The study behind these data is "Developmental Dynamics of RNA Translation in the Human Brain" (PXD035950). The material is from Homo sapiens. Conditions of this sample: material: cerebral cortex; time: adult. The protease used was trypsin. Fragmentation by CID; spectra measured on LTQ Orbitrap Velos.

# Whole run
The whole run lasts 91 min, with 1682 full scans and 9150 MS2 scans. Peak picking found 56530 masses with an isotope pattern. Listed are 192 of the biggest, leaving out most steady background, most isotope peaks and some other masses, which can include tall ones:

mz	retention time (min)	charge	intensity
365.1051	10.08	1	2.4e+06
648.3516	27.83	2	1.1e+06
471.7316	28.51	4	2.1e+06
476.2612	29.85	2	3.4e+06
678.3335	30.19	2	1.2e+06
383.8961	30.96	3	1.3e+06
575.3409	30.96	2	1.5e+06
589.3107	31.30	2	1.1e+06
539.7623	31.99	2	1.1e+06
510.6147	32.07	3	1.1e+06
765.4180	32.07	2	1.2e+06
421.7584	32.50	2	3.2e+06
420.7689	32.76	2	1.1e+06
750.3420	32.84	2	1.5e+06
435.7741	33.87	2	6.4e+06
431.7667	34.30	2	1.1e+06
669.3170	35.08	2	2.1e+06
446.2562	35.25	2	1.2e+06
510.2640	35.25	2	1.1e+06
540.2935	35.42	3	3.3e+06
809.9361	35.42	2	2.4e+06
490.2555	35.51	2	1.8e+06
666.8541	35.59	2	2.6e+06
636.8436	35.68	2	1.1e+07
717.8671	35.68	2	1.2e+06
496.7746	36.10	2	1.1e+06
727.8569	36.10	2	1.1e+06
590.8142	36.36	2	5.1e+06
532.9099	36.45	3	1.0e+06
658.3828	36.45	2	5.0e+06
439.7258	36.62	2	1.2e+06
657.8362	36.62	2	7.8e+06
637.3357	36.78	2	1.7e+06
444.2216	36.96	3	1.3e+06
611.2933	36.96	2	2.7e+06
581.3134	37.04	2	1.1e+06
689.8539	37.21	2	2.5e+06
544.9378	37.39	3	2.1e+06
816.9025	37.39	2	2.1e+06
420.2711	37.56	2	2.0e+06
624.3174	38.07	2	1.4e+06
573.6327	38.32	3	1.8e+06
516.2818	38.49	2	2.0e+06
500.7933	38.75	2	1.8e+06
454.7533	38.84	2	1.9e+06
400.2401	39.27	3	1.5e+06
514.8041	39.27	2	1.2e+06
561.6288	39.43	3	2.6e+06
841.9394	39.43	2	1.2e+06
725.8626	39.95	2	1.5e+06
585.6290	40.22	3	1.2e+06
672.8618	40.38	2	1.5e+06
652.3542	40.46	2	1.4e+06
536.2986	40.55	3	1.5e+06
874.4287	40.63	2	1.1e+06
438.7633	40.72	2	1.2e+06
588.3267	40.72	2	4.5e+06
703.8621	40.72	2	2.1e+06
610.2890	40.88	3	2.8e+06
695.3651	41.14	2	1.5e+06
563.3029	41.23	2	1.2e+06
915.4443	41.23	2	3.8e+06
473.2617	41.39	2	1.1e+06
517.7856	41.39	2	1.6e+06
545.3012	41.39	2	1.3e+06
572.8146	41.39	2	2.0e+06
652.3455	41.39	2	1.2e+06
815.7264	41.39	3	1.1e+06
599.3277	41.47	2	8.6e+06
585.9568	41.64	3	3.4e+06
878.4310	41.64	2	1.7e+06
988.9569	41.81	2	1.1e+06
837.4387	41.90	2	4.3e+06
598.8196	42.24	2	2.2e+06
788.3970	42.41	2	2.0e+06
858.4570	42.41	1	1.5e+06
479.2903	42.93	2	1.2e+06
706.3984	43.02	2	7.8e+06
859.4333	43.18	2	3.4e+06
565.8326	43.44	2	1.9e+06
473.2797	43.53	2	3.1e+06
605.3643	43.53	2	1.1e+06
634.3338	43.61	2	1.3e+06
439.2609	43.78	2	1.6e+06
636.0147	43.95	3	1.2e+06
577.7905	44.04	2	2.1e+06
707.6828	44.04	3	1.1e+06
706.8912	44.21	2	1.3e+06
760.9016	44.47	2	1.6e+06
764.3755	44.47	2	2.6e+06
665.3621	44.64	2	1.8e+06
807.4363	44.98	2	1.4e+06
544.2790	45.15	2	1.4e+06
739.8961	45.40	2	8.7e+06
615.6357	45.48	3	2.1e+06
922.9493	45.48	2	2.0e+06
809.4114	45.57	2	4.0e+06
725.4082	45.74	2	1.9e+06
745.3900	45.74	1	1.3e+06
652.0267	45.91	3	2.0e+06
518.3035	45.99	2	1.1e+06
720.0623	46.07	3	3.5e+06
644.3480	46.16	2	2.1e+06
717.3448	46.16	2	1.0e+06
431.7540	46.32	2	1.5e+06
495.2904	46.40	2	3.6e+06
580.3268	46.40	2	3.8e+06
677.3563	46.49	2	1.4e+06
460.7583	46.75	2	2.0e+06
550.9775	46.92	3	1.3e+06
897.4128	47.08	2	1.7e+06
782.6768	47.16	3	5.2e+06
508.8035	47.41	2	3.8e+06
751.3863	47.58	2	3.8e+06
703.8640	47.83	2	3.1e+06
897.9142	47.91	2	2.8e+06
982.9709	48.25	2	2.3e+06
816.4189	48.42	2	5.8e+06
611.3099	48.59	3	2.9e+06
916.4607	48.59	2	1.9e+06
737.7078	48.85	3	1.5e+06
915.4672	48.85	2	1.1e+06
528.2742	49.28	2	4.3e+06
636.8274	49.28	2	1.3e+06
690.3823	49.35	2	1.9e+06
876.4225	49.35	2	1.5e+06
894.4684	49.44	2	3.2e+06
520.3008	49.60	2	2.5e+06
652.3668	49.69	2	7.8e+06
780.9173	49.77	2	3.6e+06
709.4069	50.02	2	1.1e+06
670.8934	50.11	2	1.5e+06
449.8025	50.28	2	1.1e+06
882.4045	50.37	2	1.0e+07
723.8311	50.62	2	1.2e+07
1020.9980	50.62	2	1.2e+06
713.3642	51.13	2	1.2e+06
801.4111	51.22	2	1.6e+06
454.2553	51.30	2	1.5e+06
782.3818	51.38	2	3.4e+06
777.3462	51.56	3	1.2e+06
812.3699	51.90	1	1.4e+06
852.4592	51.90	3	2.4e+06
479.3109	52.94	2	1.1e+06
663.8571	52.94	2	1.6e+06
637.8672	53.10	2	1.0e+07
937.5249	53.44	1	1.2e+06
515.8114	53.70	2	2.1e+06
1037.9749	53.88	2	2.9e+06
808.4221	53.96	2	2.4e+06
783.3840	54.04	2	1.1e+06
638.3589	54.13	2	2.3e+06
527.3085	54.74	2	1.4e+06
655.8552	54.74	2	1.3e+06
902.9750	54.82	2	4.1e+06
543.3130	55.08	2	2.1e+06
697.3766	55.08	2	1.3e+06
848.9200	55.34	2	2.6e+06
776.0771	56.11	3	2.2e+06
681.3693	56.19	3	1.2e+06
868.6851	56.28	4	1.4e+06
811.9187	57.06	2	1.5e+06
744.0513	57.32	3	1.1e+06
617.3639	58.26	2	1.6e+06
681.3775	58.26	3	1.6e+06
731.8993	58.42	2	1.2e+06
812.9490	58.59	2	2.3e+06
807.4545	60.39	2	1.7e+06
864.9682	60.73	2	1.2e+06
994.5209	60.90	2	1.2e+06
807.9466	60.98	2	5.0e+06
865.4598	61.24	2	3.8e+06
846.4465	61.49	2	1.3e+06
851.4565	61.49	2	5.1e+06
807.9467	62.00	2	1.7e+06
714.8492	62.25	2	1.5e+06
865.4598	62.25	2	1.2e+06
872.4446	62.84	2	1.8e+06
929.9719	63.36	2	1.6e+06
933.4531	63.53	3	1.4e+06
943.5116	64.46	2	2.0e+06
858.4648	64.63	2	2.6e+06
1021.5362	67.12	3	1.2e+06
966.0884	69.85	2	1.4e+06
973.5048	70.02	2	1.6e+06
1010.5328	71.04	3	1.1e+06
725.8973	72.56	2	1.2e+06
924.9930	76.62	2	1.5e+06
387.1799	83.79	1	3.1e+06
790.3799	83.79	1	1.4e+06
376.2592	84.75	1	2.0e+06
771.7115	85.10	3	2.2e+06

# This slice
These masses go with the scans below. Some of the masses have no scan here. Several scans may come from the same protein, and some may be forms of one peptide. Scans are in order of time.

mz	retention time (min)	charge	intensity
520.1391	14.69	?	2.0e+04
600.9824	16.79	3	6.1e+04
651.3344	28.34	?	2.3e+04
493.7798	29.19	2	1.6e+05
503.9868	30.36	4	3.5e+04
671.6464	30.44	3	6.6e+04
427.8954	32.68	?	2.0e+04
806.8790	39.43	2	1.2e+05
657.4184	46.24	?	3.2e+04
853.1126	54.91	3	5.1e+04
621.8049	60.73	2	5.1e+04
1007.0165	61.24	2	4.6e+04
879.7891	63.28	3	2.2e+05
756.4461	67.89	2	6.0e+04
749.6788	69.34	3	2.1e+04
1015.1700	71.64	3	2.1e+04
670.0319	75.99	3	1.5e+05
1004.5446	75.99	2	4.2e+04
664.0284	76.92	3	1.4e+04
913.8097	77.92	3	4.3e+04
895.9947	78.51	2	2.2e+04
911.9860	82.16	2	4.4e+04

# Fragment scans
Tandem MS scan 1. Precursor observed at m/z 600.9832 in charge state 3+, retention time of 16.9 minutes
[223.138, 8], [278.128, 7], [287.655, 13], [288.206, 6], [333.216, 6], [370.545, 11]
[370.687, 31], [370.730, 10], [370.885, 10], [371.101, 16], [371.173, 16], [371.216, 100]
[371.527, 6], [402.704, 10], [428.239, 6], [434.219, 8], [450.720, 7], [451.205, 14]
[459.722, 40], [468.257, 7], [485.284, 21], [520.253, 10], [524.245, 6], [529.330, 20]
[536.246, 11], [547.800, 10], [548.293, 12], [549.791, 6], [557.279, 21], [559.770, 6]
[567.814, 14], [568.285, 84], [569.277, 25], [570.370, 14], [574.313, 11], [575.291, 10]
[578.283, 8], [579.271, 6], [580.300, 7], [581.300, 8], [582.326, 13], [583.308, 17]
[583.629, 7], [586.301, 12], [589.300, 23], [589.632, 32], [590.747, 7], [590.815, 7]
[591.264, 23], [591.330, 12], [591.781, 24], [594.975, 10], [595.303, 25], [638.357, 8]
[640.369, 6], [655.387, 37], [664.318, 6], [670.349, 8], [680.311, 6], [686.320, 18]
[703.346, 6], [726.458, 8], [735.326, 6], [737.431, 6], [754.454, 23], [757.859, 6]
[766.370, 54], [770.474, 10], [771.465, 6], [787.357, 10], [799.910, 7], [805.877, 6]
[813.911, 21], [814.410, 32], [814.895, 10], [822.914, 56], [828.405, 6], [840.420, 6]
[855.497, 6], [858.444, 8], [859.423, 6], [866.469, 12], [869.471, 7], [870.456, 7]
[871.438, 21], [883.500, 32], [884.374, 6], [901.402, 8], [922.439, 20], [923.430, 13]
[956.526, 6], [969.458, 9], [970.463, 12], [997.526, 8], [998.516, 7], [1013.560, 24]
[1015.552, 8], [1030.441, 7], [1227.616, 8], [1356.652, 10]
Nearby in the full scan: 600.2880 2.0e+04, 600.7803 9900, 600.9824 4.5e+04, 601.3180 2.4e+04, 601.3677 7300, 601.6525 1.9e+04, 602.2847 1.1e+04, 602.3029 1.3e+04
Annotated peaks: 223.138 y3++ +NRR, 574.313 y4 +E, 287.655 y4++, 703.346 y5 +E, 402.704 y6++ +T, 459.722 y7++ +N, 524.245 y8++ +E, 766.370 y13++, 822.914 y14++ +L, 485.284 b4, 655.387 b6 +IG, 754.454 b7 +V, 883.500 b8 +E, 997.526 b9 +N, 549.791 b10++ +T, 1227.616 b11 +E, 1356.652 b12 +E, 813.911 b14++ +NR, 428.239 y3-NH3, 557.279 y4-NH3, 686.320 y5-NH3, 787.357 y6-NH3, 901.402 y7-NH3, 450.720 y7-H2O++, 451.205 y7-NH3++, 1030.441 y8-NH3, 757.859 y13-NH3++, 814.410 y14-NH3++, 468.257 b4-NH3, 638.357 b6-NH3, 737.431 b7-NH3, 866.469 b8-NH3, 726.458 a7, 855.497 a8, 594.975 prec-H2O+++, 595.303 prec-NH3+++
Plausible peptides: {"RLSQIGVENTEENRR": 0.99}
Source protein: Fructose-bisphosphate aldolase C (ALDOC, P09972)

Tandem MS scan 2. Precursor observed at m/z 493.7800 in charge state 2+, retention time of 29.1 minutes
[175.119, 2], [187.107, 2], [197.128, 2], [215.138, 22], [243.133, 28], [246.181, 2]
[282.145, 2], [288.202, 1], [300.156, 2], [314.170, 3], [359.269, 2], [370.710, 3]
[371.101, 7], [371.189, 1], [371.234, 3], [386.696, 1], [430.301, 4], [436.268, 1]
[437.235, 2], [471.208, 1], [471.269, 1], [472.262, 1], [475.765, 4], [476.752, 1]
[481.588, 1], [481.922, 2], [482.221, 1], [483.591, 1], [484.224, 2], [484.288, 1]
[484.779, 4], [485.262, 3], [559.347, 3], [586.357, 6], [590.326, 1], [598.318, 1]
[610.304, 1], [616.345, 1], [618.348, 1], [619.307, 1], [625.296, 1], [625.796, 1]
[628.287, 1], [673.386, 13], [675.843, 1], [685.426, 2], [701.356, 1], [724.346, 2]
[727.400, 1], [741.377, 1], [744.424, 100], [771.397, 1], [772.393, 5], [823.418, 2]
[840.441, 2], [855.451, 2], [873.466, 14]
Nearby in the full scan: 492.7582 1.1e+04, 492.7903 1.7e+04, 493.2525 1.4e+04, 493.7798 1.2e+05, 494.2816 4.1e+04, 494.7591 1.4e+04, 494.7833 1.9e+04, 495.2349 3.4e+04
Annotated peaks: 246.181 y2 +VK, 359.269 y3 +L, 430.301 y4 +A, 559.347 y5 +E, 673.386 y6 +N, 744.424 y7 +A, 873.466 y8 +E, 437.235 y8++, 243.133 b2 +IE, 314.170 b3 +A, 628.287 b6 +NEA, 741.377 b7 +L, 840.441 b8 +V, 727.400 y7-NH3, 855.451 y8-H2O, 724.346 b7-NH3, 823.418 b8-NH3, 215.138 a2, 484.779 prec-H2O++, 485.262 prec-NH3++
Plausible peptides: {"IEANEALVK": 0.99}
Source protein: ATP synthase F(1) complex subunit delta, mitochondrial (ATP5F1D, P30049)

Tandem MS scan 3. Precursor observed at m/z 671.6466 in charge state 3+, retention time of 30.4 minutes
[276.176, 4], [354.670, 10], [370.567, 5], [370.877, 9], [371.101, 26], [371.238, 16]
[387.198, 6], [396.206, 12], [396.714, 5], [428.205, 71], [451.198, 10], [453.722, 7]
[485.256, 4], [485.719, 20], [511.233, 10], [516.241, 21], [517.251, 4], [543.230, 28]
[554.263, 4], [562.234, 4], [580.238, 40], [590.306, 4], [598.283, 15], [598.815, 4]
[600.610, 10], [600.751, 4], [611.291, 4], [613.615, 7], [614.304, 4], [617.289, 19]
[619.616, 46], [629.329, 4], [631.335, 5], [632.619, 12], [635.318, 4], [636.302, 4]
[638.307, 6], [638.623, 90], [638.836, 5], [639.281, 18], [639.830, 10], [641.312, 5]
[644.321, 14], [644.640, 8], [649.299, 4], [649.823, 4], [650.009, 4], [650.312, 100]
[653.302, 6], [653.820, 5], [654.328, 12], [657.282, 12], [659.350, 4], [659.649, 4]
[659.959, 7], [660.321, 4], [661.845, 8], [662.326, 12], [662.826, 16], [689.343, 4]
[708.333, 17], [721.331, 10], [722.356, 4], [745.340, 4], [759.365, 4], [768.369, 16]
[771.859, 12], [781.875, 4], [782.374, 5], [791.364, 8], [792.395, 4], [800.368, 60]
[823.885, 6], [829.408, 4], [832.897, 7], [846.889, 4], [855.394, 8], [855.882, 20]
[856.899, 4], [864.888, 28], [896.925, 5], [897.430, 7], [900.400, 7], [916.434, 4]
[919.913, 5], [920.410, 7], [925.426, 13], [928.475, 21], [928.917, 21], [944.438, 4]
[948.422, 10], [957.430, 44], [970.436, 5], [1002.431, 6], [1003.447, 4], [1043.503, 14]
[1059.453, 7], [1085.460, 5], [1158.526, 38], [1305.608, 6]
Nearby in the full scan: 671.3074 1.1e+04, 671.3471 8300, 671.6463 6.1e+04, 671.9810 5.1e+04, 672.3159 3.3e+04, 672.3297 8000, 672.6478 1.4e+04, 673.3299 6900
Annotated peaks: 451.198 y3 +M(+15.99)ER, 580.238 y4 +E, 708.333 y5 +K, 354.670 y5++, 855.394 y6 +F, 428.205 y6++, 970.436 y7 +D, 485.719 y7++, 1085.460 y8 +D, 543.230 y8++, 600.751 y9++ +D, 657.282 y10++ +L, 721.331 y11++ +K, 771.859 y12++ +T, 800.368 y13++ +G, 864.888 y14++ +E, 900.400 y15++ +A, 600.610 y15+++, 928.917 y16++ +G, 619.616 y16+++, 957.430 y17++ +G, 638.623 y17+++, 928.475 b10, 1043.503 b11 +D, 1158.526 b12 +D, 1305.608 b13 +F, 653.302 b13++, 781.875 b15++ +KE, 919.913 b17++ +M(+15.99)E, 387.198 y3-CH4SO, 516.241 y4-CH4SO, 562.234 y4-H2O, 396.206 y6-CH4SO++, 453.722 y7-CH4SO++, 511.233 y8-CH4SO++, 768.369 y13-CH4SO++, 791.364 y13-H2O++, 855.882 y14-H2O++, 896.925 y16-CH4SO++, 920.410 y16-NH3++, 925.426 y17-CH4SO++, 948.422 y17-H2O++, 554.263 b7-H2O, 846.889 b16-NH3++, 650.312 prec-CH4SO+++, 782.374 b15++ M+1, 897.430 y16-CH4SO++ M+1
Plausible peptides: {"VGGAEGTKLDDDFKEM(+15.99)ER": 0.99}
Source protein: Endophilin-A1 (SH3GL2, Q99962)

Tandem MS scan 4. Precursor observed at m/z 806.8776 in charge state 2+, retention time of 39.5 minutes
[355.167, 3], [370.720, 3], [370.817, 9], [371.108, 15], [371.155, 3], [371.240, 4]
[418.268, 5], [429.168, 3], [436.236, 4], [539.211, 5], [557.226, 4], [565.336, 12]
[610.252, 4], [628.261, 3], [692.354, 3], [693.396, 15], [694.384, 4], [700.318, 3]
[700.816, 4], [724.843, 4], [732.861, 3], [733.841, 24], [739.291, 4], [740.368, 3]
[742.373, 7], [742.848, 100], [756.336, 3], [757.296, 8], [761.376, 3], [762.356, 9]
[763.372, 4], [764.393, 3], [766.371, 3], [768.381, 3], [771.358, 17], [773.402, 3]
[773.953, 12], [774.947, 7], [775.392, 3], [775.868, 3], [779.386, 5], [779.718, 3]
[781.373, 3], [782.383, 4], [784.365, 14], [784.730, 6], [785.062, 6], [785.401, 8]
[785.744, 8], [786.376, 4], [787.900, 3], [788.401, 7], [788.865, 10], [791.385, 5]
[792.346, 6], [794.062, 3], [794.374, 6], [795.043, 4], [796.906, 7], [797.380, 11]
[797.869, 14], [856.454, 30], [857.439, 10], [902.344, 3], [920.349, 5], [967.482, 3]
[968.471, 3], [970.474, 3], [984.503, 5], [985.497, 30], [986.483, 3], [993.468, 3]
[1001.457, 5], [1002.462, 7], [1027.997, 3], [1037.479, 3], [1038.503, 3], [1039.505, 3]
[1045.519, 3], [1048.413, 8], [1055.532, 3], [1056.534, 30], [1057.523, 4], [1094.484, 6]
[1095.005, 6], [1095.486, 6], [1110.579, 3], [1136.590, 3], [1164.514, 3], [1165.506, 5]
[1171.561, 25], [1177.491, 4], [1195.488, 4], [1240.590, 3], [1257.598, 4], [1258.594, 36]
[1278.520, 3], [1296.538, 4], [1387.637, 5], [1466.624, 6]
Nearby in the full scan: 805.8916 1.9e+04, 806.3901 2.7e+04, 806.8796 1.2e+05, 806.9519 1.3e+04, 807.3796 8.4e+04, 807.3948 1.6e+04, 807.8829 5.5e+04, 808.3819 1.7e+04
Annotated peaks: 418.268 y4, 565.336 y5 +F, 693.396 y6 +Q, 856.454 y7 +Y, 985.497 y8 +Q(+0.98), 1056.534 y9 +A, 1171.561 y10 +D, 1258.594 y11 +S, 1387.637 y12 +E, 742.848 y13++ +P, 771.358 y14++ +G, 355.167 b4, 557.226 b6 +SD, 628.261 b7 +A, 757.296 b8 +Q(+0.98), 920.349 b9 +Y, 1048.413 b10 +Q, 1195.488 b11 +F, 1296.538 b12 +T, 1466.624 b14 +GI, 967.482 y8-H2O, 968.471 y8-NH3, 1039.505 y9-NH3, 1240.590 y11-H2O, 733.841 y13-H2O++, 762.356 y14-H2O++, 539.211 b6-H2O, 610.252 b7-H2O, 739.291 b8-H2O, 902.344 b9-H2O, 1177.491 b11-H2O, 1278.520 b12-H2O, 797.869 prec-H2O++, 371.155 internal-GPES
Plausible peptides: {"AGPESDAQ(+0.98)YQFTGIK": 0.98}
Source protein: ATP synthase F(0) complex subunit k, mitochondrial (ATP5MK, Q96IX5)

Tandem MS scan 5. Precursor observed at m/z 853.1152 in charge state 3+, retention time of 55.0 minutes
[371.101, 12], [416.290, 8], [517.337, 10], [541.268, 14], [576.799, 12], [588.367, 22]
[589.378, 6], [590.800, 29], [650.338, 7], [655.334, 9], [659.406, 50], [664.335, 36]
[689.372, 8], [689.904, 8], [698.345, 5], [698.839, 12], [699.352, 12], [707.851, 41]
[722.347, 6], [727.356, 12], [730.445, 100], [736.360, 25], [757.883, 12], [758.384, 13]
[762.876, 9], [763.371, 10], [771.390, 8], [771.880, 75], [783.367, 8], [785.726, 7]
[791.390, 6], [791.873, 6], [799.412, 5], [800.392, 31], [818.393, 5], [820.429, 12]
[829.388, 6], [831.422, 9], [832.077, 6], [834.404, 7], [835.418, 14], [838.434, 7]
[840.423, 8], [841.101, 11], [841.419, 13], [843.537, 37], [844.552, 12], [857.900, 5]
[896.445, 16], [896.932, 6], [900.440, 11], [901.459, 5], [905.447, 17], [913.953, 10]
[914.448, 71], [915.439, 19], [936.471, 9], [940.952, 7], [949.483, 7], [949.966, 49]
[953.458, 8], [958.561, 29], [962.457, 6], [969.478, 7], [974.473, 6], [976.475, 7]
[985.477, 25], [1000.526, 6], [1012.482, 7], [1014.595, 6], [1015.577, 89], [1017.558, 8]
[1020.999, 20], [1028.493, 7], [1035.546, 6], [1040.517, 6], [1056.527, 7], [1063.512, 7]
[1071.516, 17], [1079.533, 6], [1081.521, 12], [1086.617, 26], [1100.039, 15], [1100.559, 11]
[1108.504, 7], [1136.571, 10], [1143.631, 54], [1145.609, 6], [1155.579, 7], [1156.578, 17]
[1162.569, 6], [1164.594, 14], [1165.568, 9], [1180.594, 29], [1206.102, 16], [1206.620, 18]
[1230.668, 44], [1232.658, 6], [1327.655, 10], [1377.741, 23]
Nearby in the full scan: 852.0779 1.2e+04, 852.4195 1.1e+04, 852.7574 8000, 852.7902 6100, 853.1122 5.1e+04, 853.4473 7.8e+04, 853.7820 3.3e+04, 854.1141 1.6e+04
Annotated peaks: 416.290 y4, 517.337 y5 +T, 588.367 y6 +A, 659.406 y7 +A, 730.445 y8 +A, 843.537 y9 +I, 958.561 y10 +N(+0.98), 1015.577 y11 +G, 1086.617 y12 +A, 1143.631 y13 +G, 1230.668 y14 +S, 1377.741 y15 +F, 689.372 y15++, 1035.546 y23++, 1164.594 y25++ +EQ(+0.98), 783.367 b7, 896.445 b8 +L, 953.458 b9 +G, 1081.521 b11 +GA, 541.268 b11++, 1180.594 b12 +V, 590.800 b12++, 1327.655 b13 +F, 664.335 b13++, 707.851 b14++ +S, 736.360 b15++ +G, 771.880 b16++ +A, 800.392 b17++ +G, 857.900 b18++ +N(+0.98), 914.448 b19++ +I, 949.966 b20++ +A, 985.477 b21++ +A, 1020.999 b22++ +A, 1071.516 b23++ +T, 1100.039 b24++ +G, 1156.578 b25++ +L, 1206.102 b26++ +V, 1155.579 y25-H2O++, 1063.512 b11-H2O, 1162.569 b12-H2O, 655.334 b13-H2O++, 698.839 b14-H2O++, 727.356 b15-H2O++, 762.876 b16-H2O++, 763.371 b16-NH3++, 791.390 b17-H2O++, 791.873 b17-NH3++, 905.447 b19-H2O++, 940.952 b20-H2O++, 976.475 b21-H2O++, 1012.482 b22-NH3++
Plausible peptides: {"TKEQ(+0.98)ASHLGGAVFSGAGN(+0.98)IAAATGLVK": 0.90}
Source protein: Beta-synuclein (SNCB, Q16143)

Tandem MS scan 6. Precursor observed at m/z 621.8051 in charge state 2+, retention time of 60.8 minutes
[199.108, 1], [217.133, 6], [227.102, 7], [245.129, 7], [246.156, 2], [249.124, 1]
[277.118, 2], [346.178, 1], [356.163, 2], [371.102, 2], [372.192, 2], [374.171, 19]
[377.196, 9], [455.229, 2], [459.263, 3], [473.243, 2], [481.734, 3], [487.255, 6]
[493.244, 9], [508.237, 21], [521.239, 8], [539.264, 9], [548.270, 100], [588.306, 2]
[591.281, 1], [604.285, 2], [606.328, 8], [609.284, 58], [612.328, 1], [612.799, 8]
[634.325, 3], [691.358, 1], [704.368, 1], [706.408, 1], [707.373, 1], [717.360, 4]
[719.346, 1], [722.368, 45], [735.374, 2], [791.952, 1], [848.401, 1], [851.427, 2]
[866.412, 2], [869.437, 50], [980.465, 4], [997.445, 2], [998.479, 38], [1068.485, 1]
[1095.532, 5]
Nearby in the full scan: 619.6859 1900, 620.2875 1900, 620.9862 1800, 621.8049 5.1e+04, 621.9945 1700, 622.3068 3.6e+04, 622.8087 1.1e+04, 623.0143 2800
Annotated peaks: 246.156 y2 +AR, 377.196 y3 +M, 508.237 y4 +M, 609.284 y5 +T, 722.368 y6 +L, 869.437 y7 +F, 998.479 y8 +E, 1095.532 y9 +P, 548.270 y9++, 245.129 b2 +FP, 374.171 b3 +E, 521.239 b4 +F, 634.325 b5 +L, 735.374 b6 +T, 866.412 b7 +M, 997.445 b8 +M, 1068.485 b9 +A, 851.427 y7-H2O, 980.465 y8-H2O, 539.264 y9-H2O++, 356.163 b3-H2O, 717.360 b6-H2O, 848.401 b7-H2O, 217.133 a2, 346.178 a3, 493.244 a4, 606.328 a5, 707.373 a6, 612.799 prec-H2O++, 199.108 internal-PE-CO, 227.102 internal-PE, 249.124 internal-EF-CO, 277.118 internal-EF, 487.255 internal-PEFL, 588.306 internal-PEFLT, 719.346 internal-PEFLTM
Plausible peptides: {"FPEFLTMMAR": 0.99}
Source protein: Calmodulin-1 (CALM1, P0DP23)

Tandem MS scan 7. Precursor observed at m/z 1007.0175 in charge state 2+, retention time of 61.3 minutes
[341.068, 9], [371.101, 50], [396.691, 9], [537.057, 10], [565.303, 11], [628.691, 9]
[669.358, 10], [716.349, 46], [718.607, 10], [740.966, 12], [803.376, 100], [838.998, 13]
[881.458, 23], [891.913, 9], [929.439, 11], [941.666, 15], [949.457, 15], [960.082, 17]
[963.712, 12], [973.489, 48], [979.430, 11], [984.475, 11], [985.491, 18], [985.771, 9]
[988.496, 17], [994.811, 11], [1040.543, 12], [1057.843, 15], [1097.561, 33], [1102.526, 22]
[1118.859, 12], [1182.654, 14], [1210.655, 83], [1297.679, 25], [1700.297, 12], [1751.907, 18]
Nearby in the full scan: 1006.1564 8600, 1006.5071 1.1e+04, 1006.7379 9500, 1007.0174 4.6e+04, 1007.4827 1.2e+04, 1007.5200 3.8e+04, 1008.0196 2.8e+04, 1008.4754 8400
Annotated peaks: 716.349 y6, 803.376 y7 +S, 973.489 y9 +GI, 1102.526 y10 +E, 1040.543 b9, 1097.561 b10 +G, 1210.655 b11 +I, 1297.679 b12 +S, 1751.907 b16, 1182.654 a11
Plausible peptides: {"LVVLDEELEGISPDELKD": 0.90}
Source protein: Glia maturation factor beta (GMFB, P60983)

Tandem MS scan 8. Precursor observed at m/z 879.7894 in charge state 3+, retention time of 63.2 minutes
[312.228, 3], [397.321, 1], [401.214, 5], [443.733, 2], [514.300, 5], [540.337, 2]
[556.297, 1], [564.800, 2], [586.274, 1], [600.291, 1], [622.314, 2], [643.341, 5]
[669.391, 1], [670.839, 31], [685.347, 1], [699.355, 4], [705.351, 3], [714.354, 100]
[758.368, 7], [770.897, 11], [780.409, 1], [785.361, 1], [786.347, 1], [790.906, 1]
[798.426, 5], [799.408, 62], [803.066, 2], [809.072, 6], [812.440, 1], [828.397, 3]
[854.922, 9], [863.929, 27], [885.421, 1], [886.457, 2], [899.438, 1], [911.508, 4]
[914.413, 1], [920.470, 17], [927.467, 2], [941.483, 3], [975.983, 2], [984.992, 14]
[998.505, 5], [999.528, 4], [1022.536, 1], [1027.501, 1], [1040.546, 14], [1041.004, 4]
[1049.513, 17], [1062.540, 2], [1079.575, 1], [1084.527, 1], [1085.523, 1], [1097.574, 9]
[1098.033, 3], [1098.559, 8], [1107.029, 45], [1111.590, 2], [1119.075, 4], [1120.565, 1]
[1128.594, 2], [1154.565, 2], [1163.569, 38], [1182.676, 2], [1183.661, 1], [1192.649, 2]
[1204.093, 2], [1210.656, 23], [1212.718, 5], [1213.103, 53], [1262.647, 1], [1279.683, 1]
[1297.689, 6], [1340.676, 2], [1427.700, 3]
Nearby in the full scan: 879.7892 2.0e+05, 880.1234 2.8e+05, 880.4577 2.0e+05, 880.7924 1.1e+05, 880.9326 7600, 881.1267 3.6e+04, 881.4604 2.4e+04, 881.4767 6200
Against scan 7, this peptide measures about 624.33 Da heavier. The peaks in common include that scan's b9, b10, b11 and b12. Shifted by that mass: that scan's y6 to 1340.676 (y11 here), y7 to 1427.700 (y12 here).
Annotated peaks: 401.214 y3 +PER, 514.300 y4 +L, 643.341 y5 +E, 758.368 y6 +D, 886.457 y7 +K, 443.733 y7++, 1128.594 y9 +EL, 564.800 y9++, 622.314 y10++ +D, 1340.676 y11 +P, 670.839 y11++, 1427.700 y12 +S, 714.354 y12++, 770.897 y13++ +I, 799.408 y14++ +G, 863.929 y15++ +E, 920.470 y16++ +L, 984.992 y17++ +E, 1049.513 y18++ +E, 1107.029 y19++ +D, 1163.569 y20++ +L, 1213.103 y21++ +V, 809.072 y21+++, 1262.647 y22++ +V, 312.228 b3 +LVV, 540.337 b5 +LD, 798.426 b7 +EE, 911.508 b8 +L, 1040.546 b9 +E, 1097.574 b10 +G, 1210.656 b11 +I, 1297.689 b12 +S, 1062.540 b19++, 1119.075 b20++ +L, 705.351 y12-H2O++, 854.922 y15-H2O++, 975.983 y17-H2O++, 1041.004 y18-NH3++, 1154.565 y20-H2O++, 1204.093 y21-H2O++, 780.409 b7-H2O, 1022.536 b9-H2O, 1192.649 b11-H2O, 1279.683 b12-H2O
Plausible peptides: {"LVVLDEELEGISPDELKDELPER": 0.99}
Source protein: Glia maturation factor beta (GMFB, P60983)

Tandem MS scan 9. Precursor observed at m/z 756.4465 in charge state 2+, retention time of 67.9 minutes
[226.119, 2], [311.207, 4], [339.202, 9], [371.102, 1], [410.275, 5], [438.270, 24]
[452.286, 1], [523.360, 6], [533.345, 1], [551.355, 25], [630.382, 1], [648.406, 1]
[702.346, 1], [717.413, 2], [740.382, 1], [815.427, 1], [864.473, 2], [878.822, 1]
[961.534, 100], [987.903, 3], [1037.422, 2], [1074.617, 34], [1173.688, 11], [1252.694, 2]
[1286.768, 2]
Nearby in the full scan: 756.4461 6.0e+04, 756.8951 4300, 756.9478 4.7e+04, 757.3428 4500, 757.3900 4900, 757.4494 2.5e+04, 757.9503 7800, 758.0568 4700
Annotated peaks: 630.382 y6, 717.413 y7 +S, 961.534 y9 +PF, 1074.617 y10 +I, 1173.688 y11 +V, 1286.768 y12 +L, 226.119 b3 +PGA, 339.202 b4 +L, 438.270 b5 +V, 551.355 b6 +I, 648.406 b7 +P, 1252.694 b13, 533.345 b6-H2O, 311.207 a4, 410.275 a5, 523.360 a6
Plausible peptides: {"PGALVIPFSGALELK": 0.99}
Source protein: Obg-like ATPase 1 (OLA1, Q9NTK5)

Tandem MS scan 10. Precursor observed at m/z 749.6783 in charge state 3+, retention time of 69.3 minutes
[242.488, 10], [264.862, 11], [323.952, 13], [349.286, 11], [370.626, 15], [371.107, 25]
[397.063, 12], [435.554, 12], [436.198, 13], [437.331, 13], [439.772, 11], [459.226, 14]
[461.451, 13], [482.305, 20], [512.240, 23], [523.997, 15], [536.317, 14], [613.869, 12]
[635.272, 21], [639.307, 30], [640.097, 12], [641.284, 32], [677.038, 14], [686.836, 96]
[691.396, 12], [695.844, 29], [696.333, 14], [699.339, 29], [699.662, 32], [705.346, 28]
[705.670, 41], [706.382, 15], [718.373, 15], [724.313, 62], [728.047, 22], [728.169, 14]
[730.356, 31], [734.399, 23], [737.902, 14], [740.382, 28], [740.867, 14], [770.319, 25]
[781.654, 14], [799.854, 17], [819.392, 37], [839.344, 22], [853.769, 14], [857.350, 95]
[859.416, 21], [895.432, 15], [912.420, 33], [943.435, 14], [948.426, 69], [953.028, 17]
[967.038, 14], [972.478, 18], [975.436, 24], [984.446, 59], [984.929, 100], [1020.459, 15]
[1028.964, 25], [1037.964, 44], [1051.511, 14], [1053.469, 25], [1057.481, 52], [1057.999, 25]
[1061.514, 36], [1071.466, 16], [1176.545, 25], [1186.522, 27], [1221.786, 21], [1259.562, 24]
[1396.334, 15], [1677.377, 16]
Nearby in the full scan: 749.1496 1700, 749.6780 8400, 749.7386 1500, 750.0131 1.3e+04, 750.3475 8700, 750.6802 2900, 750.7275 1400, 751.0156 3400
Annotated peaks: 512.240 y4, 641.284 y5 +E, 770.319 y6 +E, 857.350 y7 +S, 1071.466 y9 +TL, 1186.522 y10 +D, 1037.964 y18++, 635.272 b6, 819.392 b8 +IA, 948.426 b9 +E, 1061.514 b10 +L, 1176.545 b11 +D, 1057.481 b19++, 839.344 y7-H2O, 1053.469 y9-H2O, 1028.964 y18-H2O++, 1259.562 b12-H2O
Plausible peptides: {"TAFDEAIAELDTLSEESYKD": 0.99}
Source protein: 14-3-3 protein zeta/delta (YWHAZ, P63104)

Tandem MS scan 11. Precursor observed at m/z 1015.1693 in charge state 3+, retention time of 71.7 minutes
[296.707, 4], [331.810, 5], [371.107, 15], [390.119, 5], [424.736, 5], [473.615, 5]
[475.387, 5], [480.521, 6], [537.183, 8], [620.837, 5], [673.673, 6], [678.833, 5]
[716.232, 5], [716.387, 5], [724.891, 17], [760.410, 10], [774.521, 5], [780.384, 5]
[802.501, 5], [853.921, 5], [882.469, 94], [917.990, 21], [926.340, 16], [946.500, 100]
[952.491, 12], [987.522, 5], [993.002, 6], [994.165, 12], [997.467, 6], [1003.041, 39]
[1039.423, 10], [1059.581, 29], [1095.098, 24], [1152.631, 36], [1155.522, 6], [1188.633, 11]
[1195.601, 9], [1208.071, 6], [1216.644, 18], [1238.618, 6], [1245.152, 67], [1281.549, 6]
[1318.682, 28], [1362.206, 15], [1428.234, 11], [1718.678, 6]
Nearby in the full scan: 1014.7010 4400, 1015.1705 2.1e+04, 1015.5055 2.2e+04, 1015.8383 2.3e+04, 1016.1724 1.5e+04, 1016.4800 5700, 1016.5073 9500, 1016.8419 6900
Annotated peaks: 724.891 y14++, 760.410 y15++ +A, 882.469 y17++ +PF, 917.990 y18++ +A, 946.500 y19++ +G, 1003.041 y20++ +L, 1059.581 y21++ +L, 1095.098 y22++ +A, 1216.644 y25++ +GAD, 1245.152 y26++ +G, 1318.682 y27++ +F, 1362.206 y28++ +S, 926.340 b9, 1039.423 b10 +L, 390.119 b3-H2O, 537.183 b4-H2O
Plausible peptides: {"(+42.01)-MM(+15.99)SFGGADALLGAPFAPLHGGGSLHYALAR": 0.75, "(+42.01)-M(+15.99)MSFGGADALLGAPFAPLHGGGSLHYALAR": 0.20}
Too few site-determining ions to place the modification firmly.
Source protein: Neurofilament heavy polypeptide (NEFH, P12036)

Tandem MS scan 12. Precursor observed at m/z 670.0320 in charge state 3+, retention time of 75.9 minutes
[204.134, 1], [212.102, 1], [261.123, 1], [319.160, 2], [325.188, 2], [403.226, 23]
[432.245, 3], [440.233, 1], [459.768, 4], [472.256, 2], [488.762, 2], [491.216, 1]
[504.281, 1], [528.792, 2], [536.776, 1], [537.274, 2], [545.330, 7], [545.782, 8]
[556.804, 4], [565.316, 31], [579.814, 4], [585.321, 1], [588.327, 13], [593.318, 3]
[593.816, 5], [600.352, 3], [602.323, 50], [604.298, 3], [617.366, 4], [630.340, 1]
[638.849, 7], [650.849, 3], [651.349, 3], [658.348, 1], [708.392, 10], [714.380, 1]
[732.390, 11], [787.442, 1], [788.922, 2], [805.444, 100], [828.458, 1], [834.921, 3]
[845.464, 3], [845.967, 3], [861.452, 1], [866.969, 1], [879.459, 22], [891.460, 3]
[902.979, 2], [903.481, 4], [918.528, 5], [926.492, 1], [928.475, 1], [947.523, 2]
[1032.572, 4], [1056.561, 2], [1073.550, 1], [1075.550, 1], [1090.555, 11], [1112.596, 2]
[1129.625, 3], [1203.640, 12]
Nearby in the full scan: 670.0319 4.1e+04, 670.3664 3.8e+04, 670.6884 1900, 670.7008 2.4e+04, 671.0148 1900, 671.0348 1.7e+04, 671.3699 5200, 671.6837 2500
Annotated peaks: 204.134 y2 +GK, 319.160 y3 +D, 432.245 y4 +L, 545.330 y5 +L, 708.392 y6 +Y, 805.444 y7 +P, 403.226 y7++, 918.528 y8 +L, 459.768 y8++, 1032.572 y9 +N, 1129.625 y10 +P, 565.316 y10++, 638.849 y11++ +F, 504.281 b4, 617.366 b5 +L, 732.390 b6 +D, 879.459 b7 +F, 440.233 b7++, 488.762 b8++ +P, 1090.555 b9 +N, 545.782 b9++, 1203.640 b10 +L, 602.323 b10++, 650.849 b11++ +P, 788.922 b13++ +YL, 845.464 b14++ +L, 902.979 b15++ +D, 1112.596 y10-NH3, 556.804 y10-NH3++, 630.340 y11-NH3++, 714.380 b6-H2O, 861.452 b7-H2O, 536.776 b9-H2O++, 537.274 b9-NH3++, 593.318 b10-H2O++, 593.816 b10-NH3++, 212.102 internal-PN, 261.123 internal-PY, 325.188 internal-PNL, 472.256 internal-FPNL, 491.216 internal-DLDF, 651.349 b11++ M+1, 845.967 b14++ M+1, 903.481 b15++ M+1
Plausible peptides: {"FKLDLDFPNLPYLLDGK": 0.99}
Source protein: Glutathione S-transferase Mu 3 (GSTM3, P21266)

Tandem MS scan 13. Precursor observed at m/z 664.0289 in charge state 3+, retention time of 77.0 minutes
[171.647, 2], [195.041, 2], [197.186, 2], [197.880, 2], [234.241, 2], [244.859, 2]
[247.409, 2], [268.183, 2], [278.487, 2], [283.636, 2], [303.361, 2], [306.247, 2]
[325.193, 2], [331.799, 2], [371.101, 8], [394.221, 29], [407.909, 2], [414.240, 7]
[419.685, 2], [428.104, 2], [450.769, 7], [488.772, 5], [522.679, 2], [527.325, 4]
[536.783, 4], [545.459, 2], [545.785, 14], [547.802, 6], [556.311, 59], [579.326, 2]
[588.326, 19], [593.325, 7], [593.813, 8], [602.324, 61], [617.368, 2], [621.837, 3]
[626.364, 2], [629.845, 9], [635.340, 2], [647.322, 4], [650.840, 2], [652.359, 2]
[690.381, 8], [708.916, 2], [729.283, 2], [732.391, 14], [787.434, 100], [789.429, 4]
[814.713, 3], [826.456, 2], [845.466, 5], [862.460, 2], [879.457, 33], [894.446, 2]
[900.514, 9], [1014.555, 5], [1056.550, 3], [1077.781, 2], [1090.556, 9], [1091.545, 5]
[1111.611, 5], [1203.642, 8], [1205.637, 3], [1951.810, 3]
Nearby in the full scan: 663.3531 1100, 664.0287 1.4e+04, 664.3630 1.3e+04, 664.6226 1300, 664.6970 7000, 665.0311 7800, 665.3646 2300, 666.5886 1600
Against scan 12, this peptide measures about 18.01 Da lighter. Recurring here: scan 12's b6, b7, b9, b9++, b10, b10++, b11++ and b14++. Shifted by that mass, divided by the ion's charge: scan 12's y4 to 414.240, y5 to 527.325, y6 to 690.381, y7 to 787.434, y7++ to 394.221.
Annotated peaks: 414.240 y4, 527.325 y5 +L, 690.381 y6 +Y, 787.434 y7 +P, 394.221 y7++, 900.514 y8 +L, 450.769 y8++, 1014.555 y9 +N, 1111.611 y10 +P, 556.311 y10++, 629.845 y11++ +F, 617.368 b5, 732.391 b6 +D, 879.457 b7 +F, 1090.556 b9 +PN, 545.785 b9++, 1203.642 b10 +L, 602.324 b10++, 650.840 b11++ +P, 845.466 b14++ +YLL, 547.802 y10-NH3++, 536.783 b9-H2O++, 593.325 b10-H2O++, 593.813 b10-NH3++
Plausible peptides: {"FKLDLDFPNLPYLLD(-18.01)GK": 0.85}
Source protein: Glutathione S-transferase Mu 3 (GSTM3, P21266)

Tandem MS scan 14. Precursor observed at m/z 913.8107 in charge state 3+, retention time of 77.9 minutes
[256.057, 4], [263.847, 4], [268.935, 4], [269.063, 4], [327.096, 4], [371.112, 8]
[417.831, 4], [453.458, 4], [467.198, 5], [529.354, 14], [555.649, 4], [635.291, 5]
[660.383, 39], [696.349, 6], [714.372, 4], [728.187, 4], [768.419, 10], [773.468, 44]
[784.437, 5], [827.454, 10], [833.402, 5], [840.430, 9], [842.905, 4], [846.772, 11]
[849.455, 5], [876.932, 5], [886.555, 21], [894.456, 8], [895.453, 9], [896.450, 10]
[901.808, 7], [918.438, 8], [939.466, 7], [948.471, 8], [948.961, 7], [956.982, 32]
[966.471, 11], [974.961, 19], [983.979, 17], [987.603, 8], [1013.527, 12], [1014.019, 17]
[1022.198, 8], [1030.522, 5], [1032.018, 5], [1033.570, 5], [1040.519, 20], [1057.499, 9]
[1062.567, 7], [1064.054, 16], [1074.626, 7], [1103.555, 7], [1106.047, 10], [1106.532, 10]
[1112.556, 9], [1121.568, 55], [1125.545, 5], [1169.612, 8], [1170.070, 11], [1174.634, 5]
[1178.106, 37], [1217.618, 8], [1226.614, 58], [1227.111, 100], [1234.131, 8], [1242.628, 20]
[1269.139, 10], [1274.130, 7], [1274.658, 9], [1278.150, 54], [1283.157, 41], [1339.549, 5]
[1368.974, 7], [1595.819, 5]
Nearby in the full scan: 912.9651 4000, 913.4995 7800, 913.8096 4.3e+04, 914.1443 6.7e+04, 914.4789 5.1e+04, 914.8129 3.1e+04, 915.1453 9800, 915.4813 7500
Annotated peaks: 529.354 y4, 660.383 y5 +M, 773.468 y6 +I, 886.555 y7 +L, 987.603 y8 +T, 1074.626 y9 +S, 784.437 y13++, 956.982 y16++ +SEE, 1013.527 y17++ +L, 1064.054 y18++ +T, 1121.568 y19++ +D, 1178.106 y20++ +L, 1242.628 y21++ +E, 1278.150 y22++ +A, 714.372 b7, 827.454 b8 +L, 833.402 b15++, 983.979 b18++ +STL, 1040.519 b19++ +I, 1106.047 b20++ +M, 1170.070 b21++ +Q, 1226.614 b22++ +L, 1283.157 b23++ +L, 840.430 y14-NH3++, 948.471 y16-NH3++, 1112.556 y19-H2O++, 1169.612 y20-NH3++, 1234.131 y21-NH3++, 1269.139 y22-H2O++, 696.349 b7-H2O, 918.438 b17-H2O++, 974.961 b18-H2O++, 1032.018 b19-NH3++, 1217.618 b22-H2O++, 1274.130 b23-H2O++, 1274.658 b23-NH3++, 1227.111 b22++ M+1
Plausible peptides: {"AIAELDTLSEESYKDSTLIMQLLR": 0.99}
Source protein: 14-3-3 protein zeta/delta (YWHAZ, P63104) (or a close relative)

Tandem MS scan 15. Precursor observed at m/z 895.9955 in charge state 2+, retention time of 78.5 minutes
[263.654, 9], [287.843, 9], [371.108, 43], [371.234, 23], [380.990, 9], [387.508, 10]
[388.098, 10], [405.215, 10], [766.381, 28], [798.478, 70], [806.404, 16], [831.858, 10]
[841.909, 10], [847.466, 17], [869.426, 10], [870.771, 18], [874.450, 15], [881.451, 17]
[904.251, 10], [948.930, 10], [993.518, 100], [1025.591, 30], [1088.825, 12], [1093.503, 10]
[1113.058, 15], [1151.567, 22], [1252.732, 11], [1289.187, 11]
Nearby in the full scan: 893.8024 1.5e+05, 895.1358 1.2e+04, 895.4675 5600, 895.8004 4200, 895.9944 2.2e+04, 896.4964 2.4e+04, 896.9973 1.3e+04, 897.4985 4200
Annotated peaks: 798.478 y7, 1025.591 y9 +NI, 1252.732 y11 +NI, 766.381 b7, 993.518 b9 +NI
Plausible peptides: {"(-17.03)-QAIGWNINIPALLQEK": 0.60}
Source protein: WD repeat-containing protein 37 (WDR37, Q9Y2I8), if the peptide is right

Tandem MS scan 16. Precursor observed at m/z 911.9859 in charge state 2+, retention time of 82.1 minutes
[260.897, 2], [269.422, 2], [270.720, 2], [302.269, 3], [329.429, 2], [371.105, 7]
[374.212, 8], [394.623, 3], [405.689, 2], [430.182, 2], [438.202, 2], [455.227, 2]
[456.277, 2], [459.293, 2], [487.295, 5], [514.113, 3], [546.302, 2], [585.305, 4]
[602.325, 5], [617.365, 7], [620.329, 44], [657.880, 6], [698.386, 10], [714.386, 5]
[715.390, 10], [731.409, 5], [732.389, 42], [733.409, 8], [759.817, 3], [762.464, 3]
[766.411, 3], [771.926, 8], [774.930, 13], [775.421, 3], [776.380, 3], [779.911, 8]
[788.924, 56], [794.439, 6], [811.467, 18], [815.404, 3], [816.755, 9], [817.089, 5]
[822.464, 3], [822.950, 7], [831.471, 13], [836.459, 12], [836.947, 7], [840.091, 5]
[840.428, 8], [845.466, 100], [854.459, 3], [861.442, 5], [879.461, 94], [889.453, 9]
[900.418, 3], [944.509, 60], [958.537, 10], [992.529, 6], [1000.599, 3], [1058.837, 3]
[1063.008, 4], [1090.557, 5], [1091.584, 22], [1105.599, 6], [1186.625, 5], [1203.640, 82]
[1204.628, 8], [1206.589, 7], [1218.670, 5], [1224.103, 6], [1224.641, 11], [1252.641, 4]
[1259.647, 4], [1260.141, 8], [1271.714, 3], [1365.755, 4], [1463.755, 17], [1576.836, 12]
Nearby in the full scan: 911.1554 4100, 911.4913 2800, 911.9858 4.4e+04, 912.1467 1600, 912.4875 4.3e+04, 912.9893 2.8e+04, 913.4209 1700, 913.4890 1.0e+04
Compared with scan 12, this peptide measures about 185.12 Da lighter. Shared peaks include that scan's b5, b6, b7, b9, b10, b10++, b13++ and b14++. Moved by the same mass: scan 12's y7 to 620.329 (y5 here), y8 to 733.409 (y6 here), y10 to 944.509 (y8 here).
Annotated peaks: 620.329 y5, 733.409 y6 +L, 944.509 y8 +PN, 1091.584 y9 +F, 617.365 b5, 732.389 b6 +D, 879.461 b7 +F, 1090.557 b9 +PN, 1203.640 b10 +L, 602.325 b10++, 1463.755 b12 +PY, 1576.836 b13 +L, 788.924 b13++, 845.466 b14++ +L, 714.386 b6-H2O, 861.442 b7-H2O, 779.911 b13-H2O++, 836.459 b14-H2O++, 836.947 b14-NH3++, 585.305 internal-PNLPY, 698.386 internal-PNLPYL
Plausible peptides: {"FKLDLDFPNLPYLLD": 0.99}
Source protein: Glutathione S-transferase Mu 3 (GSTM3, P21266)

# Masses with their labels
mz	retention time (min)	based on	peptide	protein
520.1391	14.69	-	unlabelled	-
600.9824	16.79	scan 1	RLSQIGVENTEENRR	ALDOC
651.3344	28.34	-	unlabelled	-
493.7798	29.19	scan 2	IEANEALVK	ATP5F1D
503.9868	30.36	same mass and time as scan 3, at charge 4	VGGAEGTKLDDDFKEM(+15.99)ER	SH3GL2
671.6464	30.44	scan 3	VGGAEGTKLDDDFKEM(+15.99)ER	SH3GL2
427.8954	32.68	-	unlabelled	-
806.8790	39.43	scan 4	AGPESDAQ(+0.98)YQFTGIK	ATP5MK
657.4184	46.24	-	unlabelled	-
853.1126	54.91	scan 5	TKEQ(+0.98)ASHLGGAVFSGAGN(+0.98)IAAATGLVK	SNCB
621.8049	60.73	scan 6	FPEFLTMMAR	CALM1
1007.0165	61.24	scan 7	LVVLDEELEGISPDELKD	GMFB
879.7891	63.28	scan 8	LVVLDEELEGISPDELKDELPER	GMFB
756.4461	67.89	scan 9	PGALVIPFSGALELK	OLA1
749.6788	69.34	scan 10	TAFDEAIAELDTLSEESYKD	YWHAZ
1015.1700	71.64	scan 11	(+42.01)-MM(+15.99)SFGGADALLGAPFAPLHGGGSLHYALAR (site uncertain)	NEFH
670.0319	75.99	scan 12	FKLDLDFPNLPYLLDGK	GSTM3
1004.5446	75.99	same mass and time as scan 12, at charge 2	FKLDLDFPNLPYLLDGK	GSTM3
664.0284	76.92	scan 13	FKLDLDFPNLPYLLD(-18.01)GK	GSTM3
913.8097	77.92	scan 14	AIAELDTLSEESYKDSTLIMQLLR	YWHAZ (or a close relative)
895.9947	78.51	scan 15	(-17.03)-QAIGWNINIPALLQEK (uncertain)	WDR37, if the peptide is right
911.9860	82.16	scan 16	FKLDLDFPNLPYLLD	GSTM3

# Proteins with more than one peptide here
- Scans 7 and 8: 2 peptides of Glia maturation factor beta (GMFB, P60983). These scans cover residues 42-64 of its 142 residues.
- Scans 10 and 14: 2 peptides of 14-3-3 protein zeta/delta (YWHAZ, P63104). These scans cover residues 194-222 of its 245 residues. 1 of the peptides could also come from a close relative.
- Scans 12, 13 and 16: 2 peptides of Glutathione S-transferase Mu 3 (GSTM3, P21266). These scans cover residues 55-71 of its 225 residues.